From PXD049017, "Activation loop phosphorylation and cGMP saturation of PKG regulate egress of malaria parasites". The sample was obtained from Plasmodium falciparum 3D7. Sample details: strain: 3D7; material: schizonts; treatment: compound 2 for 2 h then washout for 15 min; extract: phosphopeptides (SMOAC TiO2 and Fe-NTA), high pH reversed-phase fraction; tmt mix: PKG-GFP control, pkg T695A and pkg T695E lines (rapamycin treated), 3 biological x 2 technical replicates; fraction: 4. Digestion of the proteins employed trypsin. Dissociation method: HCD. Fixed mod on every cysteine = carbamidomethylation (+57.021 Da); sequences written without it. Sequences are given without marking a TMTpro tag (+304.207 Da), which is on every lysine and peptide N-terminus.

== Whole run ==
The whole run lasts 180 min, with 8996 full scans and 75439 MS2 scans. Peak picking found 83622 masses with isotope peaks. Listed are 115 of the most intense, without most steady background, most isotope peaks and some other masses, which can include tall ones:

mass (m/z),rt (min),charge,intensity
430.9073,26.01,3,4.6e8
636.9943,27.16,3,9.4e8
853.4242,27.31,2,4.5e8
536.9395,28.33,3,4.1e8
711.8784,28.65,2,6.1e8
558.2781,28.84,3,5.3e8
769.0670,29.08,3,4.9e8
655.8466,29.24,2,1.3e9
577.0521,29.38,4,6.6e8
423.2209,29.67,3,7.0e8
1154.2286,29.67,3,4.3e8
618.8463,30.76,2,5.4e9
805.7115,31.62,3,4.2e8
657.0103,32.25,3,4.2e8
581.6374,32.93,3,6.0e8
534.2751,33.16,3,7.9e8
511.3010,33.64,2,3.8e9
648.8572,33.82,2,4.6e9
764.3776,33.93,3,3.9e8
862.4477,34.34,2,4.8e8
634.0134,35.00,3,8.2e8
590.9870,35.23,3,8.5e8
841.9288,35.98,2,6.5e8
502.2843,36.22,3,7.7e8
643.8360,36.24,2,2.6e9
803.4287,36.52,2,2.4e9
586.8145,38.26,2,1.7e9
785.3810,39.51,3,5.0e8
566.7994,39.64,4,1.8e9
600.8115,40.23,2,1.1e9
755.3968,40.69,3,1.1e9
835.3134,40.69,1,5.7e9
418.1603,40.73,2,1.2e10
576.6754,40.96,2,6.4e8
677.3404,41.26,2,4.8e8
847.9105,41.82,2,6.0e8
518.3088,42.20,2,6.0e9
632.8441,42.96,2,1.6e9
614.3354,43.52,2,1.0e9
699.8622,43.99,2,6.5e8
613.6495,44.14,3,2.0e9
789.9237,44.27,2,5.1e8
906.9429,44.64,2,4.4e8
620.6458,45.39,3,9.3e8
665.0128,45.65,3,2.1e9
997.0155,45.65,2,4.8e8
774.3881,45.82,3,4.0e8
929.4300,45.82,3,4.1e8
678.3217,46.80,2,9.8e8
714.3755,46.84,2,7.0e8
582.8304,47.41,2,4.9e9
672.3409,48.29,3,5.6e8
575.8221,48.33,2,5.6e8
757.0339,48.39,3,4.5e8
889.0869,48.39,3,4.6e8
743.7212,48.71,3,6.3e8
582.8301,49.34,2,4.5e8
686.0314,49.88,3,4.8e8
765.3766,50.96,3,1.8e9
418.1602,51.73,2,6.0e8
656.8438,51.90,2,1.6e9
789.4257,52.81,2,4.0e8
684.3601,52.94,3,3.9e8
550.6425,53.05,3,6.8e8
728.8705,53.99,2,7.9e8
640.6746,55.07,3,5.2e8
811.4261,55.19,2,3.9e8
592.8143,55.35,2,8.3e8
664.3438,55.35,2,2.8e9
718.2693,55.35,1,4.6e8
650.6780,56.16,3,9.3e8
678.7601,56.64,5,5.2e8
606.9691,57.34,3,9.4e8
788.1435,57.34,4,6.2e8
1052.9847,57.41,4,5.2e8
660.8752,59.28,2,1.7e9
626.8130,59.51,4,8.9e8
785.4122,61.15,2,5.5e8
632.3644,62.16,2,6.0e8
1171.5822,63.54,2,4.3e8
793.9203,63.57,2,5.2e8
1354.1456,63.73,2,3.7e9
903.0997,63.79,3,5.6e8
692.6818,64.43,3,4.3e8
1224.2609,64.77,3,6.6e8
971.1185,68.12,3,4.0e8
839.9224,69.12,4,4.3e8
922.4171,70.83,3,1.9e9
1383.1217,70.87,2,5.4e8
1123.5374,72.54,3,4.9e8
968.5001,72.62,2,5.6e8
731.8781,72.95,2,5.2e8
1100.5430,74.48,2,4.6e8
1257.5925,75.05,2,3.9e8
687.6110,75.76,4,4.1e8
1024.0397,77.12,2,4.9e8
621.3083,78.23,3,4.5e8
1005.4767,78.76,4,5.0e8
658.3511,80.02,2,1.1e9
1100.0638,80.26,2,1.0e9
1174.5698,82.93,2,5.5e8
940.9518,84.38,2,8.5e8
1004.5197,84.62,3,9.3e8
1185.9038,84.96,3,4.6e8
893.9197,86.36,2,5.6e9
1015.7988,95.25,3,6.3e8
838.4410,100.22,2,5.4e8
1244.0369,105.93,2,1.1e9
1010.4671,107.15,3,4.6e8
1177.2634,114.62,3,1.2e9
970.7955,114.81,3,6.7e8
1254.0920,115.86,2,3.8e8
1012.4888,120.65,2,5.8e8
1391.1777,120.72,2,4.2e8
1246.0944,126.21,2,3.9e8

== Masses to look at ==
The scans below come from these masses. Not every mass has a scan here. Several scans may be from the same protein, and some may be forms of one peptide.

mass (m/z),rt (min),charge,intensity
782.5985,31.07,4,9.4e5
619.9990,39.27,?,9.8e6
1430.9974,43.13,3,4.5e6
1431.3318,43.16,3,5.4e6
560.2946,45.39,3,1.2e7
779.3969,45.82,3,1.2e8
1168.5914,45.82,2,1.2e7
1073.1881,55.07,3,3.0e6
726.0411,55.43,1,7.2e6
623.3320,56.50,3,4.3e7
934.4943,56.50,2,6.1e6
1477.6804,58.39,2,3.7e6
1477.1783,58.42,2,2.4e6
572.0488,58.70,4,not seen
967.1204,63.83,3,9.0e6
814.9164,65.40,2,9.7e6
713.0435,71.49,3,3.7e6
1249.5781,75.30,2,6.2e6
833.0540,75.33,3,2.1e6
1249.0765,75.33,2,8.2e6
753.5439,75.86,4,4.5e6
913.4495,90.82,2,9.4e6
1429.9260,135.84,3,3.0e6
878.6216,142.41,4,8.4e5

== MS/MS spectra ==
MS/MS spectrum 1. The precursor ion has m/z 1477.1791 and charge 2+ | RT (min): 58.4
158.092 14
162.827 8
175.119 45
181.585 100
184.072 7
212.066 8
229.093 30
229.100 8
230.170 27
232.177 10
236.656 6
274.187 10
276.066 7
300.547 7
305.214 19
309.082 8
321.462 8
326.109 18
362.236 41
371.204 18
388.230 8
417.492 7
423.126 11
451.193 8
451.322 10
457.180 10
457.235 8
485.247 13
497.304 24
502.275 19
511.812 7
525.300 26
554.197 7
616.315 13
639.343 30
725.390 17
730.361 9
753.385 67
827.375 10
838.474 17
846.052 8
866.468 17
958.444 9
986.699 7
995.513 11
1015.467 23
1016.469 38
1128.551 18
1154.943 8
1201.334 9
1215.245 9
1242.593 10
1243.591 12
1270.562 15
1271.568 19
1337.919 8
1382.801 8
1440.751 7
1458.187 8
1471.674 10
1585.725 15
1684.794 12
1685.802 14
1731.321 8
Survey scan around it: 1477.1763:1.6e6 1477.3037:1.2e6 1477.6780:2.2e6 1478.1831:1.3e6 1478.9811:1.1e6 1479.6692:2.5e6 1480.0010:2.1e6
Putative peptide: GYNNIECDVNNNNLGNNNNNNVR (99%)
From: AP-3 complex subunit beta, putative (PF3D7_0613500, C6KSX7)
Labelled peaks: 158.092 is y1-NH3 | 175.119 is y1 | 229.093 is internal-NN | 274.187 is y2 | 276.066 is internal-CD | 305.214 is cleaved tag | 362.236 is b1 | 371.204 is y3-NH3 | 388.230 is y3 | 457.180 is internal-NNNN | 485.247 is y4-NH3 | 497.304 is a2 | 502.275 is y4 | 525.300 is b2 | 616.315 is y5 | 639.343 is b3 | 725.390 is a4 | 730.361 is y6 | 753.385 is b4 | 827.375 is y7-NH3 | 838.474 is a5 | 866.468 is b5 | 958.444 is y8 | 995.513 is b6 | 1015.467 is y9 | 1128.551 is y10 | 1242.593 is y11 | 1243.591 is y11+i | 1270.562 is b8 | 1271.568 is b8+i

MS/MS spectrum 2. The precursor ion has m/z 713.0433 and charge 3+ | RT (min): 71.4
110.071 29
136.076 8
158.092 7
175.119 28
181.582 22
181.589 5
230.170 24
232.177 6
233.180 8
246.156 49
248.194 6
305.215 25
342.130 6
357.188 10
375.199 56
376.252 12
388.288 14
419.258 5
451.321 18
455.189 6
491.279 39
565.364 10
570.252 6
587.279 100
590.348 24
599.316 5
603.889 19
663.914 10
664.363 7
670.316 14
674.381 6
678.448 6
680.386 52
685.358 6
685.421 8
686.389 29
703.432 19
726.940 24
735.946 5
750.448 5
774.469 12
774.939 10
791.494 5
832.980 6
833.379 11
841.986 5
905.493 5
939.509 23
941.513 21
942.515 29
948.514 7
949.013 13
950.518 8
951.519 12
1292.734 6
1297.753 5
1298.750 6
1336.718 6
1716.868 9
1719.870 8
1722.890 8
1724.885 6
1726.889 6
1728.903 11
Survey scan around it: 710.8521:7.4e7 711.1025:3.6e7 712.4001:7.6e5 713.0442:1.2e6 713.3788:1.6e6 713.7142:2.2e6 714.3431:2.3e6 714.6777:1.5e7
Putative peptide: ADVIAKYT(ph)PDEAR (99%)
From: Eukaryotic translation initiation factor 4C (PF3D7_1143400, Q8IHT2)
Labelled peaks: 136.076 is immonium Y | 158.092 is y1-NH3 | 175.119 is y1 | 246.156 is y2 | 305.215 is cleaved tag | 342.130 is internal-PDE | 357.188 is y3-H2O | 375.199 is y3 | 376.252 is b1 | 491.279 is b2 | 570.252 is y5-NH3 | 587.279 is y5 | 590.348 is b3 | 603.889 is b6²⁺ | 670.316 is y6-H3PO4 | 680.386 is precursor-H3PO4³⁺ | 685.421 is b7²⁺ | 703.432 is b4 | 726.940 is b8-H3PO4²⁺ | 774.469 is b5 | 774.939 is y11-H3PO4²⁺ | 832.980 is b10-H3PO4²⁺ | 833.379 is y7-H3PO4 | 1336.718 is y9-H3PO4

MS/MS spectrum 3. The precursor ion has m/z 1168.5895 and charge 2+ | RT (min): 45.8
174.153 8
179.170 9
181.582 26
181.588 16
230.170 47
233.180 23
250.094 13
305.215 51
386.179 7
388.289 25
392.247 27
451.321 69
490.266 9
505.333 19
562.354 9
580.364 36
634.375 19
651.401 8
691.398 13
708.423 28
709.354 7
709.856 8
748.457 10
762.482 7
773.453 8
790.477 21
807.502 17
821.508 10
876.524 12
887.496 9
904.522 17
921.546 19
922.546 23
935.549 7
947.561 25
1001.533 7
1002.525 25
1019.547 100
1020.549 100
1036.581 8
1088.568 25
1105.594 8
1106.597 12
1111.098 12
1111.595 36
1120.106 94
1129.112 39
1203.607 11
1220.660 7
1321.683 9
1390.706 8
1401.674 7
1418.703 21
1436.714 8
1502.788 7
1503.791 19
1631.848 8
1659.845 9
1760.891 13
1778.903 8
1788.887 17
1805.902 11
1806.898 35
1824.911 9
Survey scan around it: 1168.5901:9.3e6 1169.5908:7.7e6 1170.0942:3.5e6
Putative peptide: SLERNDSNT(ph)NIQEK (70%) / SLERNDS(ph)NTNIQEK (25%)
The doubt is over which residue is modified.
From: DnaJ protein, putative (PF3D7_1149600, Q8IHM7)
Labelled peaks under the best match: 305.215 is cleaved tag | 386.179 is internal-RND | 392.247 is b1 | 451.321 is y1 | 505.333 is b2 | 562.354 is y2-H2O | 580.364 is y2 | 634.375 is b3 | 691.398 is y3-NH3 | 708.423 is y3 | 709.354 is b10-H3PO4²⁺ | 709.856 is b10-H3PO4²⁺+i | 762.482 is a4 | 773.453 is b4-NH3 | 790.477 is b4 | 821.508 is y4 | 876.524 is a5 | 887.496 is b5-NH3 | 904.522 is b5 | 935.549 is y5 | 1001.533 is b6-H2O | 1002.525 is b6-NH3 | 1019.547 is b6 | 1020.549 is b6+i | 1088.568 is b7-H2O | 1203.607 is b8-NH3

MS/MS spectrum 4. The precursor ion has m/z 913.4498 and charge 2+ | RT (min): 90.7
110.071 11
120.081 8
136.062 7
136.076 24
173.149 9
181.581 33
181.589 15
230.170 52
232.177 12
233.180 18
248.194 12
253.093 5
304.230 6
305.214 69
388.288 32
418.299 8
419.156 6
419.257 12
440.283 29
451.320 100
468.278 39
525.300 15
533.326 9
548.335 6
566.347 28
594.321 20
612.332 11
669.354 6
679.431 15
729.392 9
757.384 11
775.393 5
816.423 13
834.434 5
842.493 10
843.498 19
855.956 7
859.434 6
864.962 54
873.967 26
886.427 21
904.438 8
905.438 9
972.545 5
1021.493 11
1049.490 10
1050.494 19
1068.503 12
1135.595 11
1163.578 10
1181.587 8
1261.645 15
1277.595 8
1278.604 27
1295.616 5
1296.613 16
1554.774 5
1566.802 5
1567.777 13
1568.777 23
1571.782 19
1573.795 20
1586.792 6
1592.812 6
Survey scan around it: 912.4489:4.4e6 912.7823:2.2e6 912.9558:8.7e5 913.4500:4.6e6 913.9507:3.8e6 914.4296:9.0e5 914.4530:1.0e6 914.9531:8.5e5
Putative peptide: YGS(ph)YEYLDK (99%)
From: Uncharacterized protein (PF3D7_0417400, C0H4B0)
Labelled peaks: 136.076 is immonium Y | 305.214 is cleaved tag | 440.283 is a1 | 451.320 is y1 | 468.278 is b1 | 525.300 is b2 | 548.335 is y2-H2O | 566.347 is y2 | 594.321 is b3-H3PO4 | 679.431 is y3 | 757.384 is b4-H3PO4 | 842.493 is y4 | 886.427 is b5-H3PO4 | 904.438 is precursor-H2O²⁺ | 1049.490 is b6-H3PO4 | 1277.595 is b8-H3PO4

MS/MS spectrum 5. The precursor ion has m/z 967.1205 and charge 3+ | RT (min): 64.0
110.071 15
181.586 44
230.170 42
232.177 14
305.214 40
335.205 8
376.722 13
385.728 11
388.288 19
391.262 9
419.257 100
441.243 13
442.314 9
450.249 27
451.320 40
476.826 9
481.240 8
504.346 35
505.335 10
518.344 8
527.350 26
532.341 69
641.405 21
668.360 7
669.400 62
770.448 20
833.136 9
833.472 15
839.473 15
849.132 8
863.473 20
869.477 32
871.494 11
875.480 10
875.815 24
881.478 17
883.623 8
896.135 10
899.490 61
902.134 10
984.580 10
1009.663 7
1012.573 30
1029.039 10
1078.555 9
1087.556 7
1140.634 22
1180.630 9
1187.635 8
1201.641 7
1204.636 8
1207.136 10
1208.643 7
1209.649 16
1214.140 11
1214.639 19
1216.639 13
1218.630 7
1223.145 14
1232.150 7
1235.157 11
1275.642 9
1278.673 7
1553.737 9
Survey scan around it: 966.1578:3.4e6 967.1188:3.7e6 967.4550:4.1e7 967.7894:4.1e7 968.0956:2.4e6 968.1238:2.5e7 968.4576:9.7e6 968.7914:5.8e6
Putative peptide: no reliable match

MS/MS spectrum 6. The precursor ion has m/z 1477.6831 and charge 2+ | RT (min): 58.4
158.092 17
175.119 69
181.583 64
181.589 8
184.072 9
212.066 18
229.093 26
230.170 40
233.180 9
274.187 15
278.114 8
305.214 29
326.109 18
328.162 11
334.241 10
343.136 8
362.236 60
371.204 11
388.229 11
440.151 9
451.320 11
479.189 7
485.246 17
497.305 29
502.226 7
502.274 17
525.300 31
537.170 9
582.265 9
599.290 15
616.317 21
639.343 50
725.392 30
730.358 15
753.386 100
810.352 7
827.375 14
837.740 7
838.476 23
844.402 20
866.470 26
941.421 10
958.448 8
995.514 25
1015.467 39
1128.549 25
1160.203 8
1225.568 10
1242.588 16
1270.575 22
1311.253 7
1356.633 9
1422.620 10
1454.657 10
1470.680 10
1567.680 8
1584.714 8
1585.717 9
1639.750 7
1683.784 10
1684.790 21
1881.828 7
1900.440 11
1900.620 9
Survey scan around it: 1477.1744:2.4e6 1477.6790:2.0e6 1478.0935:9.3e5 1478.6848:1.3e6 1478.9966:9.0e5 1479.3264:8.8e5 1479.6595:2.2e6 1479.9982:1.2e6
Putative peptide: GYNNIECDVNNNNLGNNNNNNVR via the M+1 peak (99%)
From: AP-3 complex subunit beta, putative (PF3D7_0613500, C6KSX7)
Labelled peaks: 158.092 is y1-NH3 | 175.119 is y1 | 229.093 is internal-NN | 274.187 is y2 | 278.114 is internal-YN | 305.214 is cleaved tag | 328.162 is internal-VNN | 334.241 is a1 | 343.136 is internal-NNN | 362.236 is b1 | 371.204 is y3-NH3 | 388.229 is y3 | 485.246 is y4-NH3 | 497.305 is a2 | 502.274 is y4 | 525.300 is b2 | 599.290 is y5-NH3 | 616.317 is y5 | 639.343 is b3 | 725.392 is a4 | 730.358 is y6 | 753.386 is b4 | 827.375 is y7-NH3 | 838.476 is a5 | 844.402 is y7 | 866.470 is b5 | 941.421 is y8-NH3 | 958.448 is y8 | 995.514 is b6 | 1015.467 is y9 | 1128.549 is y10 | 1225.568 is y11-NH3 | 1242.588 is y11 | 1270.575 is b8 | 1356.633 is y12 | 1470.680 is y13 | 1584.714 is y14 | 1585.717 is y14+i | 1683.784 is y15 | 1684.790 is y15+i

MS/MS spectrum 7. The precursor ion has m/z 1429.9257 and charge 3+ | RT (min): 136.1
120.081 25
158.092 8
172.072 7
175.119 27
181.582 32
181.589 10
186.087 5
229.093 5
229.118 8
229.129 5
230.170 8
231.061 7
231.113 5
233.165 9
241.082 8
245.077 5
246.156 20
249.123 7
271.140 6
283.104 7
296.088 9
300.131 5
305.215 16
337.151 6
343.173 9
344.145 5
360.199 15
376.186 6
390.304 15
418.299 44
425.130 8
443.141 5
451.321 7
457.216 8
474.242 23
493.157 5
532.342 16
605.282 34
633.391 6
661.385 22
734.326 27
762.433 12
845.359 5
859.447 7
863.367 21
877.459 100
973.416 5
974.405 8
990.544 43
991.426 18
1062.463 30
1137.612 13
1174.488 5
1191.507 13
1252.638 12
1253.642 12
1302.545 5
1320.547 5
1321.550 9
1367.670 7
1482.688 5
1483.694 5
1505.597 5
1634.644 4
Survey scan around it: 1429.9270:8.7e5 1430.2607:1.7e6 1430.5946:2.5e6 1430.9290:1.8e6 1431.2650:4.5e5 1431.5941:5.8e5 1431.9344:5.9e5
Putative peptide: INETDIFDDDGQNGVEFLDDES(ph)DEEAQEEMNNAR (99%)
From: Eukaryotic translation initiation factor 4C (PF3D7_1143400, Q8IHT2)
Labelled peaks: 120.081 is immonium F | 158.092 is y1-NH3 | 172.072 is internal-NG | 175.119 is y1 | 186.087 is internal-GQ | 229.093 is internal-NN | 229.118 is internal-DI | 229.129 is y2-NH3 | 231.061 is internal-DD | 245.077 is internal-DE | 246.156 is y2 | 271.140 is internal-NGV | 300.131 is internal-GQN | 305.215 is cleaved tag | 343.173 is y3-NH3 | 344.145 is internal-LDD | 360.199 is y3 | 376.186 is internal-DIF | 390.304 is a1 | 418.299 is b1 | 457.216 is y4-NH3 | 474.242 is y4 | 493.157 is internal-FDDD | 532.342 is b2 | 605.282 is y5 | 633.391 is a3 | 661.385 is b3 | 734.326 is y6 | 762.433 is b4 | 845.359 is y7-H2O | 859.447 is b5-H2O | 863.367 is y7 | 877.459 is b5 | 973.416 is y8-H2O | 974.405 is y8-NH3 | 990.544 is b6 | 991.426 is y8 | 1062.463 is y9 | 1137.612 is b7 | 1174.488 is y10-NH3 | 1191.507 is y10 | 1252.638 is b8 | 1253.642 is b8+i | 1302.545 is y11-H2O | 1320.547 is y11 | 1367.670 is b9 | 1482.688 is b10 | 1483.694 is b10+i

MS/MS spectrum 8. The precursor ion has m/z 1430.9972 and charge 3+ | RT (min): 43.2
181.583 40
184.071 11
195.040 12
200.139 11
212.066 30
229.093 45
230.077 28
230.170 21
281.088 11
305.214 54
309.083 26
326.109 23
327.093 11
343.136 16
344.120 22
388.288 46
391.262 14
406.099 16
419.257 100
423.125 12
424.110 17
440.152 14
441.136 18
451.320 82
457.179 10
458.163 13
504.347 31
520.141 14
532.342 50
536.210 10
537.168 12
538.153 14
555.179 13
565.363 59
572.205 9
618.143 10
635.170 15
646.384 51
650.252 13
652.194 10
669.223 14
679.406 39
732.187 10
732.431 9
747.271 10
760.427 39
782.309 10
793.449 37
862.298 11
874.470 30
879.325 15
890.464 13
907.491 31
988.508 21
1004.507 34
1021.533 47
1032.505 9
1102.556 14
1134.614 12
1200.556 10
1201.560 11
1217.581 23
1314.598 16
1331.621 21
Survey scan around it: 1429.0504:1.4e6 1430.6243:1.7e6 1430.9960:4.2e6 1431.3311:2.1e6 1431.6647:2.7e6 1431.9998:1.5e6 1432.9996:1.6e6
Putative peptide: NINNNNNDNINNNNNDNINNNNNDNINNNNNK via the M+1 peak (60%)
From: Uncharacterized protein (PF3D7_0417400, C0H4B0), if the peptide is right
Labelled peaks: 229.093 is internal-NN | 230.077 is internal-ND | 305.214 is cleaved tag | 343.136 is internal-NNN | 344.120 is internal-NND | 391.262 is a1 | 419.257 is b1 | 451.320 is y1 | 457.179 is internal-NNNN | 458.163 is internal-NNND | 504.347 is a2 | 532.342 is b2 | 565.363 is y2 | 646.384 is b3 | 679.406 is y3 | 732.431 is a4 | 760.427 is b4 | 793.449 is y4 | 874.470 is b5 | 890.464 is y5-NH3 | 907.491 is y5 | 988.508 is b6 | 1004.507 is y6-NH3 | 1021.533 is y6 | 1102.556 is b7 | 1134.614 is y7 | 1200.556 is b8-NH3 | 1201.560 is b8-NH3+i | 1217.581 is b8 | 1314.598 is b9-NH3 | 1331.621 is b9

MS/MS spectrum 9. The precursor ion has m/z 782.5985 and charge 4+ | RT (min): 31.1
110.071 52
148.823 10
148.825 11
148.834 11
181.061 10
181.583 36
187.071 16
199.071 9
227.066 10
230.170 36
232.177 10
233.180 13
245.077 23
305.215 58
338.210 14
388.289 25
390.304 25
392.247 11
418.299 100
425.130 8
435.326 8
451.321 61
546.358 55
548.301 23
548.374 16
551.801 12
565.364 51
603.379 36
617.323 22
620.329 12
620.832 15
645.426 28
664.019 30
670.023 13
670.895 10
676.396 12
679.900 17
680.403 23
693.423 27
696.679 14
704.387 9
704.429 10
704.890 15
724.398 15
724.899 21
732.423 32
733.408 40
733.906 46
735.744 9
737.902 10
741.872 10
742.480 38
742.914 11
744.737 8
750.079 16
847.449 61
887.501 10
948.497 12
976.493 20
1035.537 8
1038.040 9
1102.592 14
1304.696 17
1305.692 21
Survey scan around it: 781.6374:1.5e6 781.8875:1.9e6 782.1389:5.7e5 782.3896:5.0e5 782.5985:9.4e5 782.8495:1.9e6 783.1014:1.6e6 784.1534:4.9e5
Putative peptide: IQGEDEES(ph)EDENEHTNGHQNK (99%)
From: AP-3 complex subunit beta, putative (PF3D7_0613500, C6KSX7)
Labelled peaks: 110.071 is immonium H | 187.071 is internal-GE | 227.066 is internal-ED-H2O | 245.077 is internal-ED | 305.215 is cleaved tag | 390.304 is a1 | 418.299 is b1 | 451.321 is y1 | 546.358 is b2 | 551.801 is y7²⁺ | 565.364 is y2 | 603.379 is b3 | 620.329 is y8²⁺ | 620.832 is y8²⁺+i | 676.396 is y3-NH3 | 693.423 is y3 | 704.429 is a4 | 732.423 is b4 | 741.872 is y10²⁺ | 847.449 is b5 | 887.501 is y5 | 948.497 is a6 | 976.493 is b6 | 1102.592 is y7

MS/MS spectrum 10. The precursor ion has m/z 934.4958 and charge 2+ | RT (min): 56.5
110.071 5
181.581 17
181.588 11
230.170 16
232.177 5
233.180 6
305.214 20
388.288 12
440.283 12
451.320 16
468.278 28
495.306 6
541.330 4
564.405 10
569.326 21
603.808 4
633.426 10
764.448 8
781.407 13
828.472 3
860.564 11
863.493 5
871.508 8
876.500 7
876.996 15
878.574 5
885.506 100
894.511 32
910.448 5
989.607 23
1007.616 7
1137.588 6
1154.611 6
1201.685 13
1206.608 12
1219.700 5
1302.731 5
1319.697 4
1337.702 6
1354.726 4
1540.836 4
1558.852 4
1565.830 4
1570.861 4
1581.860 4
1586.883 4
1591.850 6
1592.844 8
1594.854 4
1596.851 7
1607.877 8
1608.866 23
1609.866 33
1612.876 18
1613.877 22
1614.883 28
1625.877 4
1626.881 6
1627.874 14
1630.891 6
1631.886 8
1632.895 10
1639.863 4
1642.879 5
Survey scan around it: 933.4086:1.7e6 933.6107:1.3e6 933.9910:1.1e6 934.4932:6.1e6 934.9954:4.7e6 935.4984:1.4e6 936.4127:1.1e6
Putative peptide: YTPDEARS(ph)LK (99%)
From: Eukaryotic translation initiation factor 4C (PF3D7_1143400, Q8IHT2)
Labelled peaks: 305.214 is cleaved tag | 440.283 is a1 | 451.320 is y1 | 468.278 is b1 | 495.306 is y6-H3PO4²⁺ | 541.330 is a2 | 564.405 is y2 | 569.326 is b2 | 603.808 is b8-H3PO4²⁺ | 633.426 is y3-H3PO4 | 781.407 is b4 | 860.564 is y5-H3PO4 | 885.506 is precursor-H3PO4²⁺ | 910.448 is b5 | 989.607 is y6-H3PO4 | 1137.588 is b7 | 1201.685 is y8-H3PO4 | 1206.608 is b8-H3PO4 | 1302.731 is y9-H3PO4 | 1319.697 is b9-H3PO4

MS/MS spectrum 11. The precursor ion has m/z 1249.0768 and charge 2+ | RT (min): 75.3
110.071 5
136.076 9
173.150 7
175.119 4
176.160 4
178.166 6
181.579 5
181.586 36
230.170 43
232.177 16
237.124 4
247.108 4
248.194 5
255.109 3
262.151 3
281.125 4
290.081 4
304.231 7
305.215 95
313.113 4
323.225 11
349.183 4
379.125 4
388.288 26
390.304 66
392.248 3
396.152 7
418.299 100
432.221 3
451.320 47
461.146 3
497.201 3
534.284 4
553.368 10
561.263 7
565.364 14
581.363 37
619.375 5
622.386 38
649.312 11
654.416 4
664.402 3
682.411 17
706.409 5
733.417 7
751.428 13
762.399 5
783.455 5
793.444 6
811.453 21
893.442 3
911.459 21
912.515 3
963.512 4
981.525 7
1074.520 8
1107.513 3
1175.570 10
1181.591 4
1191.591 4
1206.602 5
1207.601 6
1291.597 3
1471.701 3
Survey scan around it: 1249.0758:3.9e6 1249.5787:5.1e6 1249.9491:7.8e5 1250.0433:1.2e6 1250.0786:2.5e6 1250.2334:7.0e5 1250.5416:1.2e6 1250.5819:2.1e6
Putative peptide: IYTETS(ph)QDTYCEGNK (85%) / IYTET(ph)SQDTYCEGNK (10%)
The doubt is over which residue is modified.
From: AP-3 complex subunit beta, putative (PF3D7_0613500, C6KSX7)
Labelled peaks under the best match: 136.076 is immonium Y | 290.081 is internal-CE | 305.215 is cleaved tag | 390.304 is a1 | 418.299 is b1 | 451.320 is y1 | 461.146 is internal-CEGN | 553.368 is a2 | 565.364 is y2 | 581.363 is b2 | 622.386 is y3 | 654.416 is a3 | 664.402 is b3-H2O | 682.411 is b3 | 733.417 is y4-H2O | 751.428 is y4 | 783.455 is a4 | 793.444 is b4-H2O | 811.453 is b4 | 893.442 is y5-H2O | 911.459 is y5 | 981.525 is b6-H3PO4 | 1074.520 is y6 | 1175.570 is y7

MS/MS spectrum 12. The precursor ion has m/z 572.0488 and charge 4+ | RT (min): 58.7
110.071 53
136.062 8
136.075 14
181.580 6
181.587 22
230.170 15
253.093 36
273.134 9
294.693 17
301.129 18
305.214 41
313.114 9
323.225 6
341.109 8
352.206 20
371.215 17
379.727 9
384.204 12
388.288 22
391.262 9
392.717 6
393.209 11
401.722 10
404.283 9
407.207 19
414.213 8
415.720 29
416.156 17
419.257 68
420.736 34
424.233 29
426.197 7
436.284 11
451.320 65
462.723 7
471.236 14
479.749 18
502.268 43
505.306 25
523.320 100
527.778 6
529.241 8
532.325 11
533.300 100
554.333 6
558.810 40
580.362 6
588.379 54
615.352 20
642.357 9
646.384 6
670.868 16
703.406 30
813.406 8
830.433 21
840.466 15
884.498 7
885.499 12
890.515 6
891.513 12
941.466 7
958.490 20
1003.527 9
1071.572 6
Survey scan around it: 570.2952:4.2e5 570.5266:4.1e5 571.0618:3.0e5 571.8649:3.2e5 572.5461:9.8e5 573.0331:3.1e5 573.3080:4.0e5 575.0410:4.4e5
Putative peptide: NNIS(ph)DQIIYHDHK (90%)
From: Uncharacterized protein (PF3D7_0417400, C0H4B0)
Labelled peaks: 110.071 is immonium H | 136.075 is immonium Y | 253.093 is internal-HD | 273.134 is internal-YH-CO | 294.693 is y2²⁺ | 301.129 is internal-YH | 305.214 is cleaved tag | 352.206 is y3²⁺ | 391.262 is a1 | 414.213 is internal-IYH | 416.156 is internal-YHD | 419.257 is b1 | 420.736 is y4²⁺ | 451.320 is y1 | 502.268 is y5²⁺ | 505.306 is a2 | 529.241 is internal-IYHD | 533.300 is b2 | 558.810 is y6²⁺ | 588.379 is y2 | 615.352 is y7²⁺ | 646.384 is b3 | 670.868 is y8-NH3²⁺ | 703.406 is y3 | 830.433 is b5-H3PO4 | 840.466 is y4 | 958.490 is b6-H3PO4 | 1003.527 is y5 | 1071.572 is b7-H3PO4

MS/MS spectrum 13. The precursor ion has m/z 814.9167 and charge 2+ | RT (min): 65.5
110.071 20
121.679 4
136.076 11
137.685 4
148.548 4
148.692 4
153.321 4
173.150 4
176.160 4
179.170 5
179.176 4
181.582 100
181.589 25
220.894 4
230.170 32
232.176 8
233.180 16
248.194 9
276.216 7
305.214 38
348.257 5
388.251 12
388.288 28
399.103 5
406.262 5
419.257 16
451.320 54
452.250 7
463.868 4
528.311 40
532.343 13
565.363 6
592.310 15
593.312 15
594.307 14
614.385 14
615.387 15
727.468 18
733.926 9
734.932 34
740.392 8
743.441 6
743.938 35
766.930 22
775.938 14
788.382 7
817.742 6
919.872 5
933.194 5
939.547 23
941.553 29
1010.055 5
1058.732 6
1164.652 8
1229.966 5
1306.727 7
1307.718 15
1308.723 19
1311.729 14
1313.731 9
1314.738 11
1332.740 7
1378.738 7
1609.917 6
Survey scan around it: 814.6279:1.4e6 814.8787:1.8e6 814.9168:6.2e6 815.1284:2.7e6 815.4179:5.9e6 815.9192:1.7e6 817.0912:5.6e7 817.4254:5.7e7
Putative peptide: M(ox)GT(ph)PDIYK (99%)
From: Uncharacterized protein (PF3D7_0417400, C0H4B0)
Labelled peaks: 136.076 is immonium Y | 305.214 is cleaved tag | 451.320 is y1 | 452.250 is b1 | 592.310 is b3-H3PO4 | 614.385 is y2 | 727.468 is y3 | 939.547 is y5

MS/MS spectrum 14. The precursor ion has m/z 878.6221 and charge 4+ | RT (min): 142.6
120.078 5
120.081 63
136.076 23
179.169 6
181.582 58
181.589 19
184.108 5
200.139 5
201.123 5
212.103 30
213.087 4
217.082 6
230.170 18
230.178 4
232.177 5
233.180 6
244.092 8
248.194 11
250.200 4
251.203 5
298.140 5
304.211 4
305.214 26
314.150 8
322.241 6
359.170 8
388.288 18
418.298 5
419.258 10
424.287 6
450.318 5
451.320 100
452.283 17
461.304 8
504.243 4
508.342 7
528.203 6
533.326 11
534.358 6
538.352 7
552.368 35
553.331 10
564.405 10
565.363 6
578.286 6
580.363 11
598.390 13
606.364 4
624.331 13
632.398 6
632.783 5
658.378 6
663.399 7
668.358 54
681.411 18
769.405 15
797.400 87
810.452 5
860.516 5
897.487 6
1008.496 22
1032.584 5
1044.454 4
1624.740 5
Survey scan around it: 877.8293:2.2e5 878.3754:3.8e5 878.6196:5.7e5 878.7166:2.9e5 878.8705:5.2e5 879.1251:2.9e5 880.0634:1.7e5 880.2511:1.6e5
Putative peptide: no confident match

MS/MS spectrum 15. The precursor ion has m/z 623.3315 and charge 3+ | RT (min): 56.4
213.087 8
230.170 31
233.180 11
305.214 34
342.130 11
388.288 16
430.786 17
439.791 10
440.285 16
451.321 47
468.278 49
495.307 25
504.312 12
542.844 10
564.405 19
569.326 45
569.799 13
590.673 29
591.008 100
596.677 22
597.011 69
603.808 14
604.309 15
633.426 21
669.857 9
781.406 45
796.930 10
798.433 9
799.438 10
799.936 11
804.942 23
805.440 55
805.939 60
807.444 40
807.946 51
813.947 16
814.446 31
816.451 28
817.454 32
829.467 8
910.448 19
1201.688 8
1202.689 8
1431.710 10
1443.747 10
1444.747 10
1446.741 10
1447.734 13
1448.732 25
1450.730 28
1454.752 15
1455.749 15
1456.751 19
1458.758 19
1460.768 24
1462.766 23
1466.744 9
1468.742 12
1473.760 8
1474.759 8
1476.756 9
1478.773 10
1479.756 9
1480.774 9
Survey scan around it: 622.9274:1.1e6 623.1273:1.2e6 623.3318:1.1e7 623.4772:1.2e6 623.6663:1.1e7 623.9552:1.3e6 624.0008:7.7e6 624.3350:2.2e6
The same neutral mass as scan 10, at another charge and at about the same time. Shared peaks include that scan's b1, b2, b4, b5, y1 and y2.
Putative peptide: YTPDEARS(ph)LK (99%)
From: Eukaryotic translation initiation factor 4C (PF3D7_1143400, Q8IHT2)
Labelled peaks: 305.214 is cleaved tag | 342.130 is internal-PDE | 430.786 is y5-H3PO4²⁺ | 440.285 is a1 | 451.321 is y1 | 468.278 is b1 | 495.307 is y6-H3PO4²⁺ | 564.405 is y2 | 569.326 is b2 | 590.673 is precursor-H3PO4³⁺ | 603.808 is b8-H3PO4²⁺ | 604.309 is b8-H3PO4²⁺+i | 633.426 is y3-H3PO4 | 781.406 is b4 | 910.448 is b5 | 1201.688 is y8-H3PO4 | 1202.689 is y8-H3PO4+i

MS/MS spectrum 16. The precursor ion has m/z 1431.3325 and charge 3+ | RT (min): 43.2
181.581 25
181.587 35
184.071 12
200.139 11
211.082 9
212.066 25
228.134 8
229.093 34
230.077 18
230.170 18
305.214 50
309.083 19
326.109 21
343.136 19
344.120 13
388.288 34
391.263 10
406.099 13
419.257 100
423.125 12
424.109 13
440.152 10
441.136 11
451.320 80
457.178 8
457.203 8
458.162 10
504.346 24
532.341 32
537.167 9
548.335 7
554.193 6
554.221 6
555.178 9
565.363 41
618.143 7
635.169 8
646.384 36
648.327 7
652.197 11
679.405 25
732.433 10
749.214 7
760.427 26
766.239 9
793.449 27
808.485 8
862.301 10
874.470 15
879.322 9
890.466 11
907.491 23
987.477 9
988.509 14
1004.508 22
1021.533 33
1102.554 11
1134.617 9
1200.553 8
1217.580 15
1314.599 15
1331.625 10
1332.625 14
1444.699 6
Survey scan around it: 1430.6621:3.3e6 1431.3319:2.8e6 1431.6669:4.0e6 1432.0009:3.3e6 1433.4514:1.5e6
Putative peptide: NINNNNNDNINNNNNDNINNNNNDNINNNNNK via the M+2 peak (65%)
From: Uncharacterized protein (PF3D7_0417400, C0H4B0), if the peptide is right
Labelled peaks: 200.139 is internal-IN-CO | 228.134 is internal-IN | 229.093 is internal-NN | 230.077 is internal-ND | 305.214 is cleaved tag | 343.136 is internal-NNN | 344.120 is internal-NND | 391.263 is a1 | 419.257 is b1 | 451.320 is y1 | 457.178 is internal-NNNN | 457.203 is internal-NDNI | 458.162 is internal-NNND | 504.346 is a2 | 532.341 is b2 | 548.335 is y2-NH3 | 565.363 is y2 | 646.384 is b3 | 679.405 is y3 | 732.433 is a4 | 760.427 is b4 | 793.449 is y4 | 874.470 is b5 | 890.466 is y5-NH3 | 907.491 is y5 | 988.509 is b6 | 1004.508 is y6-NH3 | 1021.533 is y6 | 1102.554 is b7 | 1134.617 is y7 | 1200.553 is b8-NH3 | 1217.580 is b8 | 1314.599 is b9-NH3 | 1331.625 is b9 | 1332.625 is b9+i | 1444.699 is b10

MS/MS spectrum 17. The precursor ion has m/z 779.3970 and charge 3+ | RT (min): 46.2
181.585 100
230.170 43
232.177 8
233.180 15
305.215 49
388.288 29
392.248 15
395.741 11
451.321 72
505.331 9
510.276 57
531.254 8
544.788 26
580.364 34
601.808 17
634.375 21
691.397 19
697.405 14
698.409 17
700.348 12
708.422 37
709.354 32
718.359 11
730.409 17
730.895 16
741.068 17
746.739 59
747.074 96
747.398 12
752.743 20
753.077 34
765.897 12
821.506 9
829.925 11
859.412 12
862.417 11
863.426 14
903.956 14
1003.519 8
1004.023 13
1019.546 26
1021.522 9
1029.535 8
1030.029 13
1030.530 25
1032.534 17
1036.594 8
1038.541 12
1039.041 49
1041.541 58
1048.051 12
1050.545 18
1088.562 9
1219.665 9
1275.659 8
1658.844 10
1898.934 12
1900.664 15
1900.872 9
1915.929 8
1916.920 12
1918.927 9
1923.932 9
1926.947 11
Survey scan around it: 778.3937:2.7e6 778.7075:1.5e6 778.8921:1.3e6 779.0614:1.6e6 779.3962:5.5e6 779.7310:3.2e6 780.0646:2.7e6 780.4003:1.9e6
Putative peptide: SLERNDS(ph)NTNIQEK (99%)
From: DnaJ protein, putative (PF3D7_1149600, Q8IHM7)
Labelled peaks: 305.215 is cleaved tag | 392.248 is b1 | 395.741 is b4²⁺ | 451.321 is y1 | 505.331 is b2 | 510.276 is b6²⁺ | 544.788 is b7-H3PO4²⁺ | 580.364 is y2 | 601.808 is b8-H3PO4²⁺ | 634.375 is b3 | 691.397 is y3-NH3 | 708.422 is y3 | 709.354 is b10-H3PO4²⁺ | 746.739 is precursor-H3PO4³⁺ | 747.074 is precursor-H3PO4³⁺+i | 765.897 is b11-H3PO4²⁺ | 821.506 is y4 | 829.925 is b12-H3PO4²⁺ | 1019.546 is b6 | 1036.594 is y6 | 1088.562 is b7-H3PO4 | 1219.665 is y8-H3PO4 | 1658.844 is b12-H3PO4

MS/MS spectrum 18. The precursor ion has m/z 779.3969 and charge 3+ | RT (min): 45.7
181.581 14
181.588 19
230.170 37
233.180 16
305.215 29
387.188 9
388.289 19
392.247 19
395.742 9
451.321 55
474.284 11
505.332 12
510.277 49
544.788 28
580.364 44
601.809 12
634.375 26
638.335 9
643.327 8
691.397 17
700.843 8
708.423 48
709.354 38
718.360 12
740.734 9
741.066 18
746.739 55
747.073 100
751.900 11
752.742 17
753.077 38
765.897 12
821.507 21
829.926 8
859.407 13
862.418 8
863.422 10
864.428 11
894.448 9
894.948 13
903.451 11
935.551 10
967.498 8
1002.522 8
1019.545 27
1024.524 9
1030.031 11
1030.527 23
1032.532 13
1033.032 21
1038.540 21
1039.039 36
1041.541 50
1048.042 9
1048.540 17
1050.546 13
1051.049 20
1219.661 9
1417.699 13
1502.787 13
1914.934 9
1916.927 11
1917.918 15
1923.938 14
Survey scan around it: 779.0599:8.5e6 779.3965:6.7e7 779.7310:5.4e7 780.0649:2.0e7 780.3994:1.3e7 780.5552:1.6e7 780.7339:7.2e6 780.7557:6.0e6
The same precursor as scan 17 and at about the same time. Shared peaks include scan 17's b3, b4²⁺, b6, b6²⁺, y1, y2, y3 and y4.
Putative peptide: SLERNDS(ph)NTNIQEK (99%)
From: DnaJ protein, putative (PF3D7_1149600, Q8IHM7)
Labelled peaks: 305.215 is cleaved tag | 392.247 is b1 | 395.742 is b4²⁺ | 451.321 is y1 | 505.332 is b2 | 510.277 is b6²⁺ | 544.788 is b7-H3PO4²⁺ | 580.364 is y2 | 601.809 is b8-H3PO4²⁺ | 634.375 is b3 | 691.397 is y3-NH3 | 708.423 is y3 | 709.354 is b10-H3PO4²⁺ | 746.739 is precursor-H3PO4³⁺ | 747.073 is precursor-H3PO4³⁺+i | 765.897 is b11-H3PO4²⁺ | 821.507 is y4 | 829.926 is b12-H3PO4²⁺ | 894.448 is b13-H3PO4²⁺ | 894.948 is b13-H3PO4²⁺+i | 935.551 is y5 | 1002.522 is b6-NH3 | 1019.545 is b6 | 1219.661 is y8-H3PO4 | 1417.699 is b10-H3PO4

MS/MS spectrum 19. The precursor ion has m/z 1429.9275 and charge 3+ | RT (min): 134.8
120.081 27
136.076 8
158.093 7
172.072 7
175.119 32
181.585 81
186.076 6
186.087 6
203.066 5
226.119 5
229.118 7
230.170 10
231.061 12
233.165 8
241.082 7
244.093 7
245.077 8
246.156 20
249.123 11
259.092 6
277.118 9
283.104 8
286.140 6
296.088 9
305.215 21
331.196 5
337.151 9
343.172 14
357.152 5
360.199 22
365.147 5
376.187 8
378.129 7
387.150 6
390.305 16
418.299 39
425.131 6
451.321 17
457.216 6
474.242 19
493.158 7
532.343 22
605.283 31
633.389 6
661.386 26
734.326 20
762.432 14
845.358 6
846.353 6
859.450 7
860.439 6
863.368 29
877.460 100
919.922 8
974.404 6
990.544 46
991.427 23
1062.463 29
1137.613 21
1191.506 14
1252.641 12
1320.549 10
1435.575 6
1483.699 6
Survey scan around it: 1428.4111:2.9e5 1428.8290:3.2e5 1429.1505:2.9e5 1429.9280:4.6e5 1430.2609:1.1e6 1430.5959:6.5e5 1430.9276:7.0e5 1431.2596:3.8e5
The same precursor as scan 7. Shared peaks include that scan's y4, y5, y6, y7, y8, y9, y10 and y11.
Putative peptide: INETDIFDDDGQNGVEFLDDES(ph)DEEAQEEMNNAR (99%)
From: Eukaryotic translation initiation factor 4C (PF3D7_1143400, Q8IHT2)
Labelled peaks: 120.081 is immonium F | 158.093 is y1-NH3 | 172.072 is internal-NG | 175.119 is y1 | 186.087 is internal-GQ | 203.066 is internal-DD-CO | 229.118 is internal-DI | 231.061 is internal-DD | 241.082 is internal-EE-H2O | 244.093 is internal-NE | 245.077 is internal-DE | 246.156 is y2 | 249.123 is internal-EF-CO | 259.092 is internal-EE | 277.118 is internal-EF | 286.140 is internal-GVE | 305.215 is cleaved tag | 343.172 is y3-NH3 | 357.152 is internal-GQNG | 360.199 is y3 | 376.187 is internal-DIF | 378.129 is internal-FDD | 387.150 is internal-QEE | 390.305 is a1 | 418.299 is b1 | 457.216 is y4-NH3 | 474.242 is y4 | 493.158 is internal-FDDD | 532.343 is b2 | 605.283 is y5 | 633.389 is a3 | 661.386 is b3 | 734.326 is y6 | 762.432 is b4 | 845.358 is y7-H2O | 859.450 is b5-H2O | 860.439 is b5-NH3 | 863.368 is y7 | 877.460 is b5 | 974.404 is y8-NH3 | 990.544 is b6 | 991.427 is y8 | 1062.463 is y9 | 1137.613 is b7 | 1191.506 is y10 | 1252.641 is b8 | 1320.549 is y11 | 1435.575 is y12

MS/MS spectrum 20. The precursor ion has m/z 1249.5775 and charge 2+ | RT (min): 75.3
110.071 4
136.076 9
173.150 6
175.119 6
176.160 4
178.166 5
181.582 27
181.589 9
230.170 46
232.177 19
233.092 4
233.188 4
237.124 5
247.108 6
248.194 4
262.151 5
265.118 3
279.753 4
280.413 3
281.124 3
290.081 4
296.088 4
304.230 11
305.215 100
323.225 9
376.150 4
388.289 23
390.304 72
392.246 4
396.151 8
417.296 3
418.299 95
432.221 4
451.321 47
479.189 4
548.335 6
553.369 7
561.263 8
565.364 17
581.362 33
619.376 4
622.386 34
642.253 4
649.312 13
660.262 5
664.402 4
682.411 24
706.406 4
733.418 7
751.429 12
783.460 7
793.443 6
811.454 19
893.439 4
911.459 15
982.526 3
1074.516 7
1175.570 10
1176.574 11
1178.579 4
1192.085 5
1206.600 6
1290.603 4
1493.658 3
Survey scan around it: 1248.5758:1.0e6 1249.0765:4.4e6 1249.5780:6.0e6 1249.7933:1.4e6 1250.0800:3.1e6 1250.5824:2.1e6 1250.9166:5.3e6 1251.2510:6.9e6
Putative peptide: IYTETS(ph)QDTYCEGNK via the M+1 peak (55%) / IYTET(ph)SQDTYCEGNK via the M+1 peak (40%)
The doubt is over which residue is modified.
From: AP-3 complex subunit beta, putative (PF3D7_0613500, C6KSX7)
Labelled peaks under the best match: 136.076 is immonium Y | 237.124 is internal-YT-CO | 247.108 is internal-YT-H2O | 265.118 is internal-YT | 290.081 is internal-CE | 305.215 is cleaved tag | 390.304 is a1 | 418.299 is b1 | 451.321 is y1 | 548.335 is y2-NH3 | 553.369 is a2 | 565.364 is y2 | 581.362 is b2 | 622.386 is y3 | 664.402 is b3-H2O | 682.411 is b3 | 733.418 is y4-H2O | 751.429 is y4 | 783.460 is a4 | 793.443 is b4-H2O | 811.454 is b4 | 911.459 is y5 | 1074.516 is y6 | 1175.570 is y7 | 1176.574 is y7+i | 1290.603 is y8

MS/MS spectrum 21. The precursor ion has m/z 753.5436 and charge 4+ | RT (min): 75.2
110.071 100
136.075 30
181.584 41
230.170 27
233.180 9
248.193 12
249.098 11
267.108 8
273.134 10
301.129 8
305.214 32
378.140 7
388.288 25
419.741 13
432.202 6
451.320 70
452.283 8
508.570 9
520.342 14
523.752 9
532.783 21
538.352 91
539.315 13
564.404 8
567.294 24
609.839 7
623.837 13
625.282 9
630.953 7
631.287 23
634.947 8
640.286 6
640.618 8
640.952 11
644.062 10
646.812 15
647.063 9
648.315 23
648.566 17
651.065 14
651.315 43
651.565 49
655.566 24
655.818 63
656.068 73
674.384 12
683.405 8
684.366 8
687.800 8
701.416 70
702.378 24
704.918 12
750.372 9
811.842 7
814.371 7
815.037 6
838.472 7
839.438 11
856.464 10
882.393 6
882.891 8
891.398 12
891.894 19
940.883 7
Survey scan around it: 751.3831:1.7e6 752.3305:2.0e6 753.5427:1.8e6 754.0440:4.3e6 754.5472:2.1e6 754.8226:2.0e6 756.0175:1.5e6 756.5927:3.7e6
Putative peptide: unassigned

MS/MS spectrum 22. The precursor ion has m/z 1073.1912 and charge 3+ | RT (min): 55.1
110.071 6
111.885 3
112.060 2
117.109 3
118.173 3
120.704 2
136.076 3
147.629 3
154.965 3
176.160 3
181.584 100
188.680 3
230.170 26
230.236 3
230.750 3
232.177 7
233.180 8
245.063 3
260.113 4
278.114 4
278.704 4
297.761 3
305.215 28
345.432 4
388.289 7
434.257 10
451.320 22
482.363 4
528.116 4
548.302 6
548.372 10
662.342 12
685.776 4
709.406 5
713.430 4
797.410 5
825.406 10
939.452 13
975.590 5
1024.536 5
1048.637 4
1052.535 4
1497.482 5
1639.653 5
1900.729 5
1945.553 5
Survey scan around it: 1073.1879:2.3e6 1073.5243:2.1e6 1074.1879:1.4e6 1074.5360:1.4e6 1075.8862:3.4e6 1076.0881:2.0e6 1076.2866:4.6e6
Putative peptide: ENNYNIEQENQDNKS(ph)EEK (85%)
From: Uncharacterized protein (PF3D7_0417400, C0H4B0)
Labelled peaks: 136.076 is immonium Y | 305.215 is cleaved tag | 434.257 is b1 | 451.320 is y1 | 548.302 is b2 | 662.342 is b3 | 709.406 is y3 | 797.410 is a4 | 825.406 is b4 | 939.452 is b5 | 1024.536 is a6 | 1052.535 is b6

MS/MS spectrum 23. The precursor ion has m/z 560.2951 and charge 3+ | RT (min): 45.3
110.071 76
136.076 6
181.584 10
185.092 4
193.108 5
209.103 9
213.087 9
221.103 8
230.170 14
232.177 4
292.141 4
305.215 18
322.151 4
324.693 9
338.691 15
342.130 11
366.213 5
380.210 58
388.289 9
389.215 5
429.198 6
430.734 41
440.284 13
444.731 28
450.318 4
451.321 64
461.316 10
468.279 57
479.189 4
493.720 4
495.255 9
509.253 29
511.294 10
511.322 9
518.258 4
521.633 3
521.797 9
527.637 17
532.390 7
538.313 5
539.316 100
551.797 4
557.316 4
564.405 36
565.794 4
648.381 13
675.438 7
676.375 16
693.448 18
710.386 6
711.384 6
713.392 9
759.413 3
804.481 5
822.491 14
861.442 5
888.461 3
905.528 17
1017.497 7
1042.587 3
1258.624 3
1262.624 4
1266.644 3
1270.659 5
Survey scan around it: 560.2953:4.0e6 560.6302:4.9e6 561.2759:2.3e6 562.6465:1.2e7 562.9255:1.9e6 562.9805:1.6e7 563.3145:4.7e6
Putative peptide: YAHT(ph)EEIK (99%)
From: GTPase-activating protein, putative (PF3D7_0904000, Q8I3A9)
Labelled peaks: 110.071 is immonium H | 136.076 is immonium Y | 209.103 is internal-AH | 305.215 is cleaved tag | 338.691 is b3²⁺ | 380.210 is b4-H3PO4²⁺ | 429.198 is b4²⁺ | 440.284 is a1 | 444.731 is b5-H3PO4²⁺ | 451.321 is y1 | 468.279 is b1 | 493.720 is b5²⁺ | 509.253 is b6-H3PO4²⁺ | 511.322 is a2 | 521.797 is y6-H3PO4²⁺ | 527.637 is precursor-H3PO4³⁺ | 539.316 is b2 | 557.316 is y7-H3PO4²⁺ | 564.405 is y2 | 565.794 is b7-H3PO4²⁺ | 648.381 is a3 | 675.438 is y3-H2O | 676.375 is b3 | 693.448 is y3 | 759.413 is b4-H3PO4 | 804.481 is y4-H2O | 822.491 is y4 | 888.461 is b5-H3PO4 | 905.528 is y5-H3PO4 | 1017.497 is b6-H3PO4 | 1042.587 is y6-H3PO4

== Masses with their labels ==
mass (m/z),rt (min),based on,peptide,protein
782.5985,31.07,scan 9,IQGEDEES(ph)EDENEHTNGHQNK,"AP-3 complex subunit beta, putative (C6KSX7)"
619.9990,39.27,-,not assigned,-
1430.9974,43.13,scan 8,NINNNNNDNINNNNNDNINNNNNDNINNNNNK via the M+1 peak (uncertain),"Uncharacterized protein (C0H4B0), if the peptide is right"
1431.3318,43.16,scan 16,NINNNNNDNINNNNNDNINNNNNDNINNNNNK via the M+2 peak (uncertain),"Uncharacterized protein (C0H4B0), if the peptide is right"
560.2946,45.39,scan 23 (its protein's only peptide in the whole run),YAHT(ph)EEIK,"GTPase-activating protein, putative (Q8I3A9) (rests on one peptide)"
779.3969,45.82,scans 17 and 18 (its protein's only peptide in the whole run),SLERNDS(ph)NTNIQEK,"DnaJ protein, putative (Q8IHM7) (rests on one peptide)"
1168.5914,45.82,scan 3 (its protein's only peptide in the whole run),SLERNDSNT(ph)NIQEK (site uncertain),"DnaJ protein, putative (Q8IHM7) (rests on one peptide)"
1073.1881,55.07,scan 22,ENNYNIEQENQDNKS(ph)EEK,Uncharacterized protein (C0H4B0)
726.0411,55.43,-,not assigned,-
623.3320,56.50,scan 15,YTPDEARS(ph)LK,Eukaryotic translation initiation factor 4C (Q8IHT2)
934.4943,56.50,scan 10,YTPDEARS(ph)LK,Eukaryotic translation initiation factor 4C (Q8IHT2)
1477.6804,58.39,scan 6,GYNNIECDVNNNNLGNNNNNNVR via the M+1 peak,"AP-3 complex subunit beta, putative (C6KSX7)"
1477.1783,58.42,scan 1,GYNNIECDVNNNNLGNNNNNNVR,"AP-3 complex subunit beta, putative (C6KSX7)"
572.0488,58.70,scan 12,NNIS(ph)DQIIYHDHK,Uncharacterized protein (C0H4B0)
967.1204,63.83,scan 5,not assigned,-
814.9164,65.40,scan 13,M(ox)GT(ph)PDIYK,Uncharacterized protein (C0H4B0)
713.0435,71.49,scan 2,ADVIAKYT(ph)PDEAR,Eukaryotic translation initiation factor 4C (Q8IHT2)
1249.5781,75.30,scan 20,IYTETS(ph)QDTYCEGNK via the M+1 peak (site uncertain),"AP-3 complex subunit beta, putative (C6KSX7)"
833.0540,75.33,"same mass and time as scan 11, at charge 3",IYTETS(ph)QDTYCEGNK (site uncertain),"AP-3 complex subunit beta, putative (C6KSX7)"
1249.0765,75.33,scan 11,IYTETS(ph)QDTYCEGNK (site uncertain),"AP-3 complex subunit beta, putative (C6KSX7)"
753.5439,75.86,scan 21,not assigned,-
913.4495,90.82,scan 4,YGS(ph)YEYLDK,Uncharacterized protein (C0H4B0)
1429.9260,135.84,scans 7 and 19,INETDIFDDDGQNGVEFLDDES(ph)DEEAQEEMNNAR,Eukaryotic translation initiation factor 4C (Q8IHT2)
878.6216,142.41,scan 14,not assigned,-

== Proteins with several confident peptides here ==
- Scans 1, 6, 9, 11 and 20: 3 peptides of AP-3 complex subunit beta, putative (PF3D7_0613500, C6KSX7). These scans cover residues 396-418, 929-943 and 1283-1303 of its 1363 residues.
- Scans 2, 7, 10, 15 and 19: 3 peptides of Eukaryotic translation initiation factor 4C (PF3D7_1143400, Q8IHT2). These scans cover residues 89-104 and 115-148 of its 155 residues.
- Scans 4, 12, 13 and 22: 4 peptides of Uncharacterized protein (PF3D7_0417400, C0H4B0). These scans cover residues 2690-2698, 4246-4253, 4477-4489 and 5109-5126 of its 6769 residues. Scans 8 and 16 may belong here too.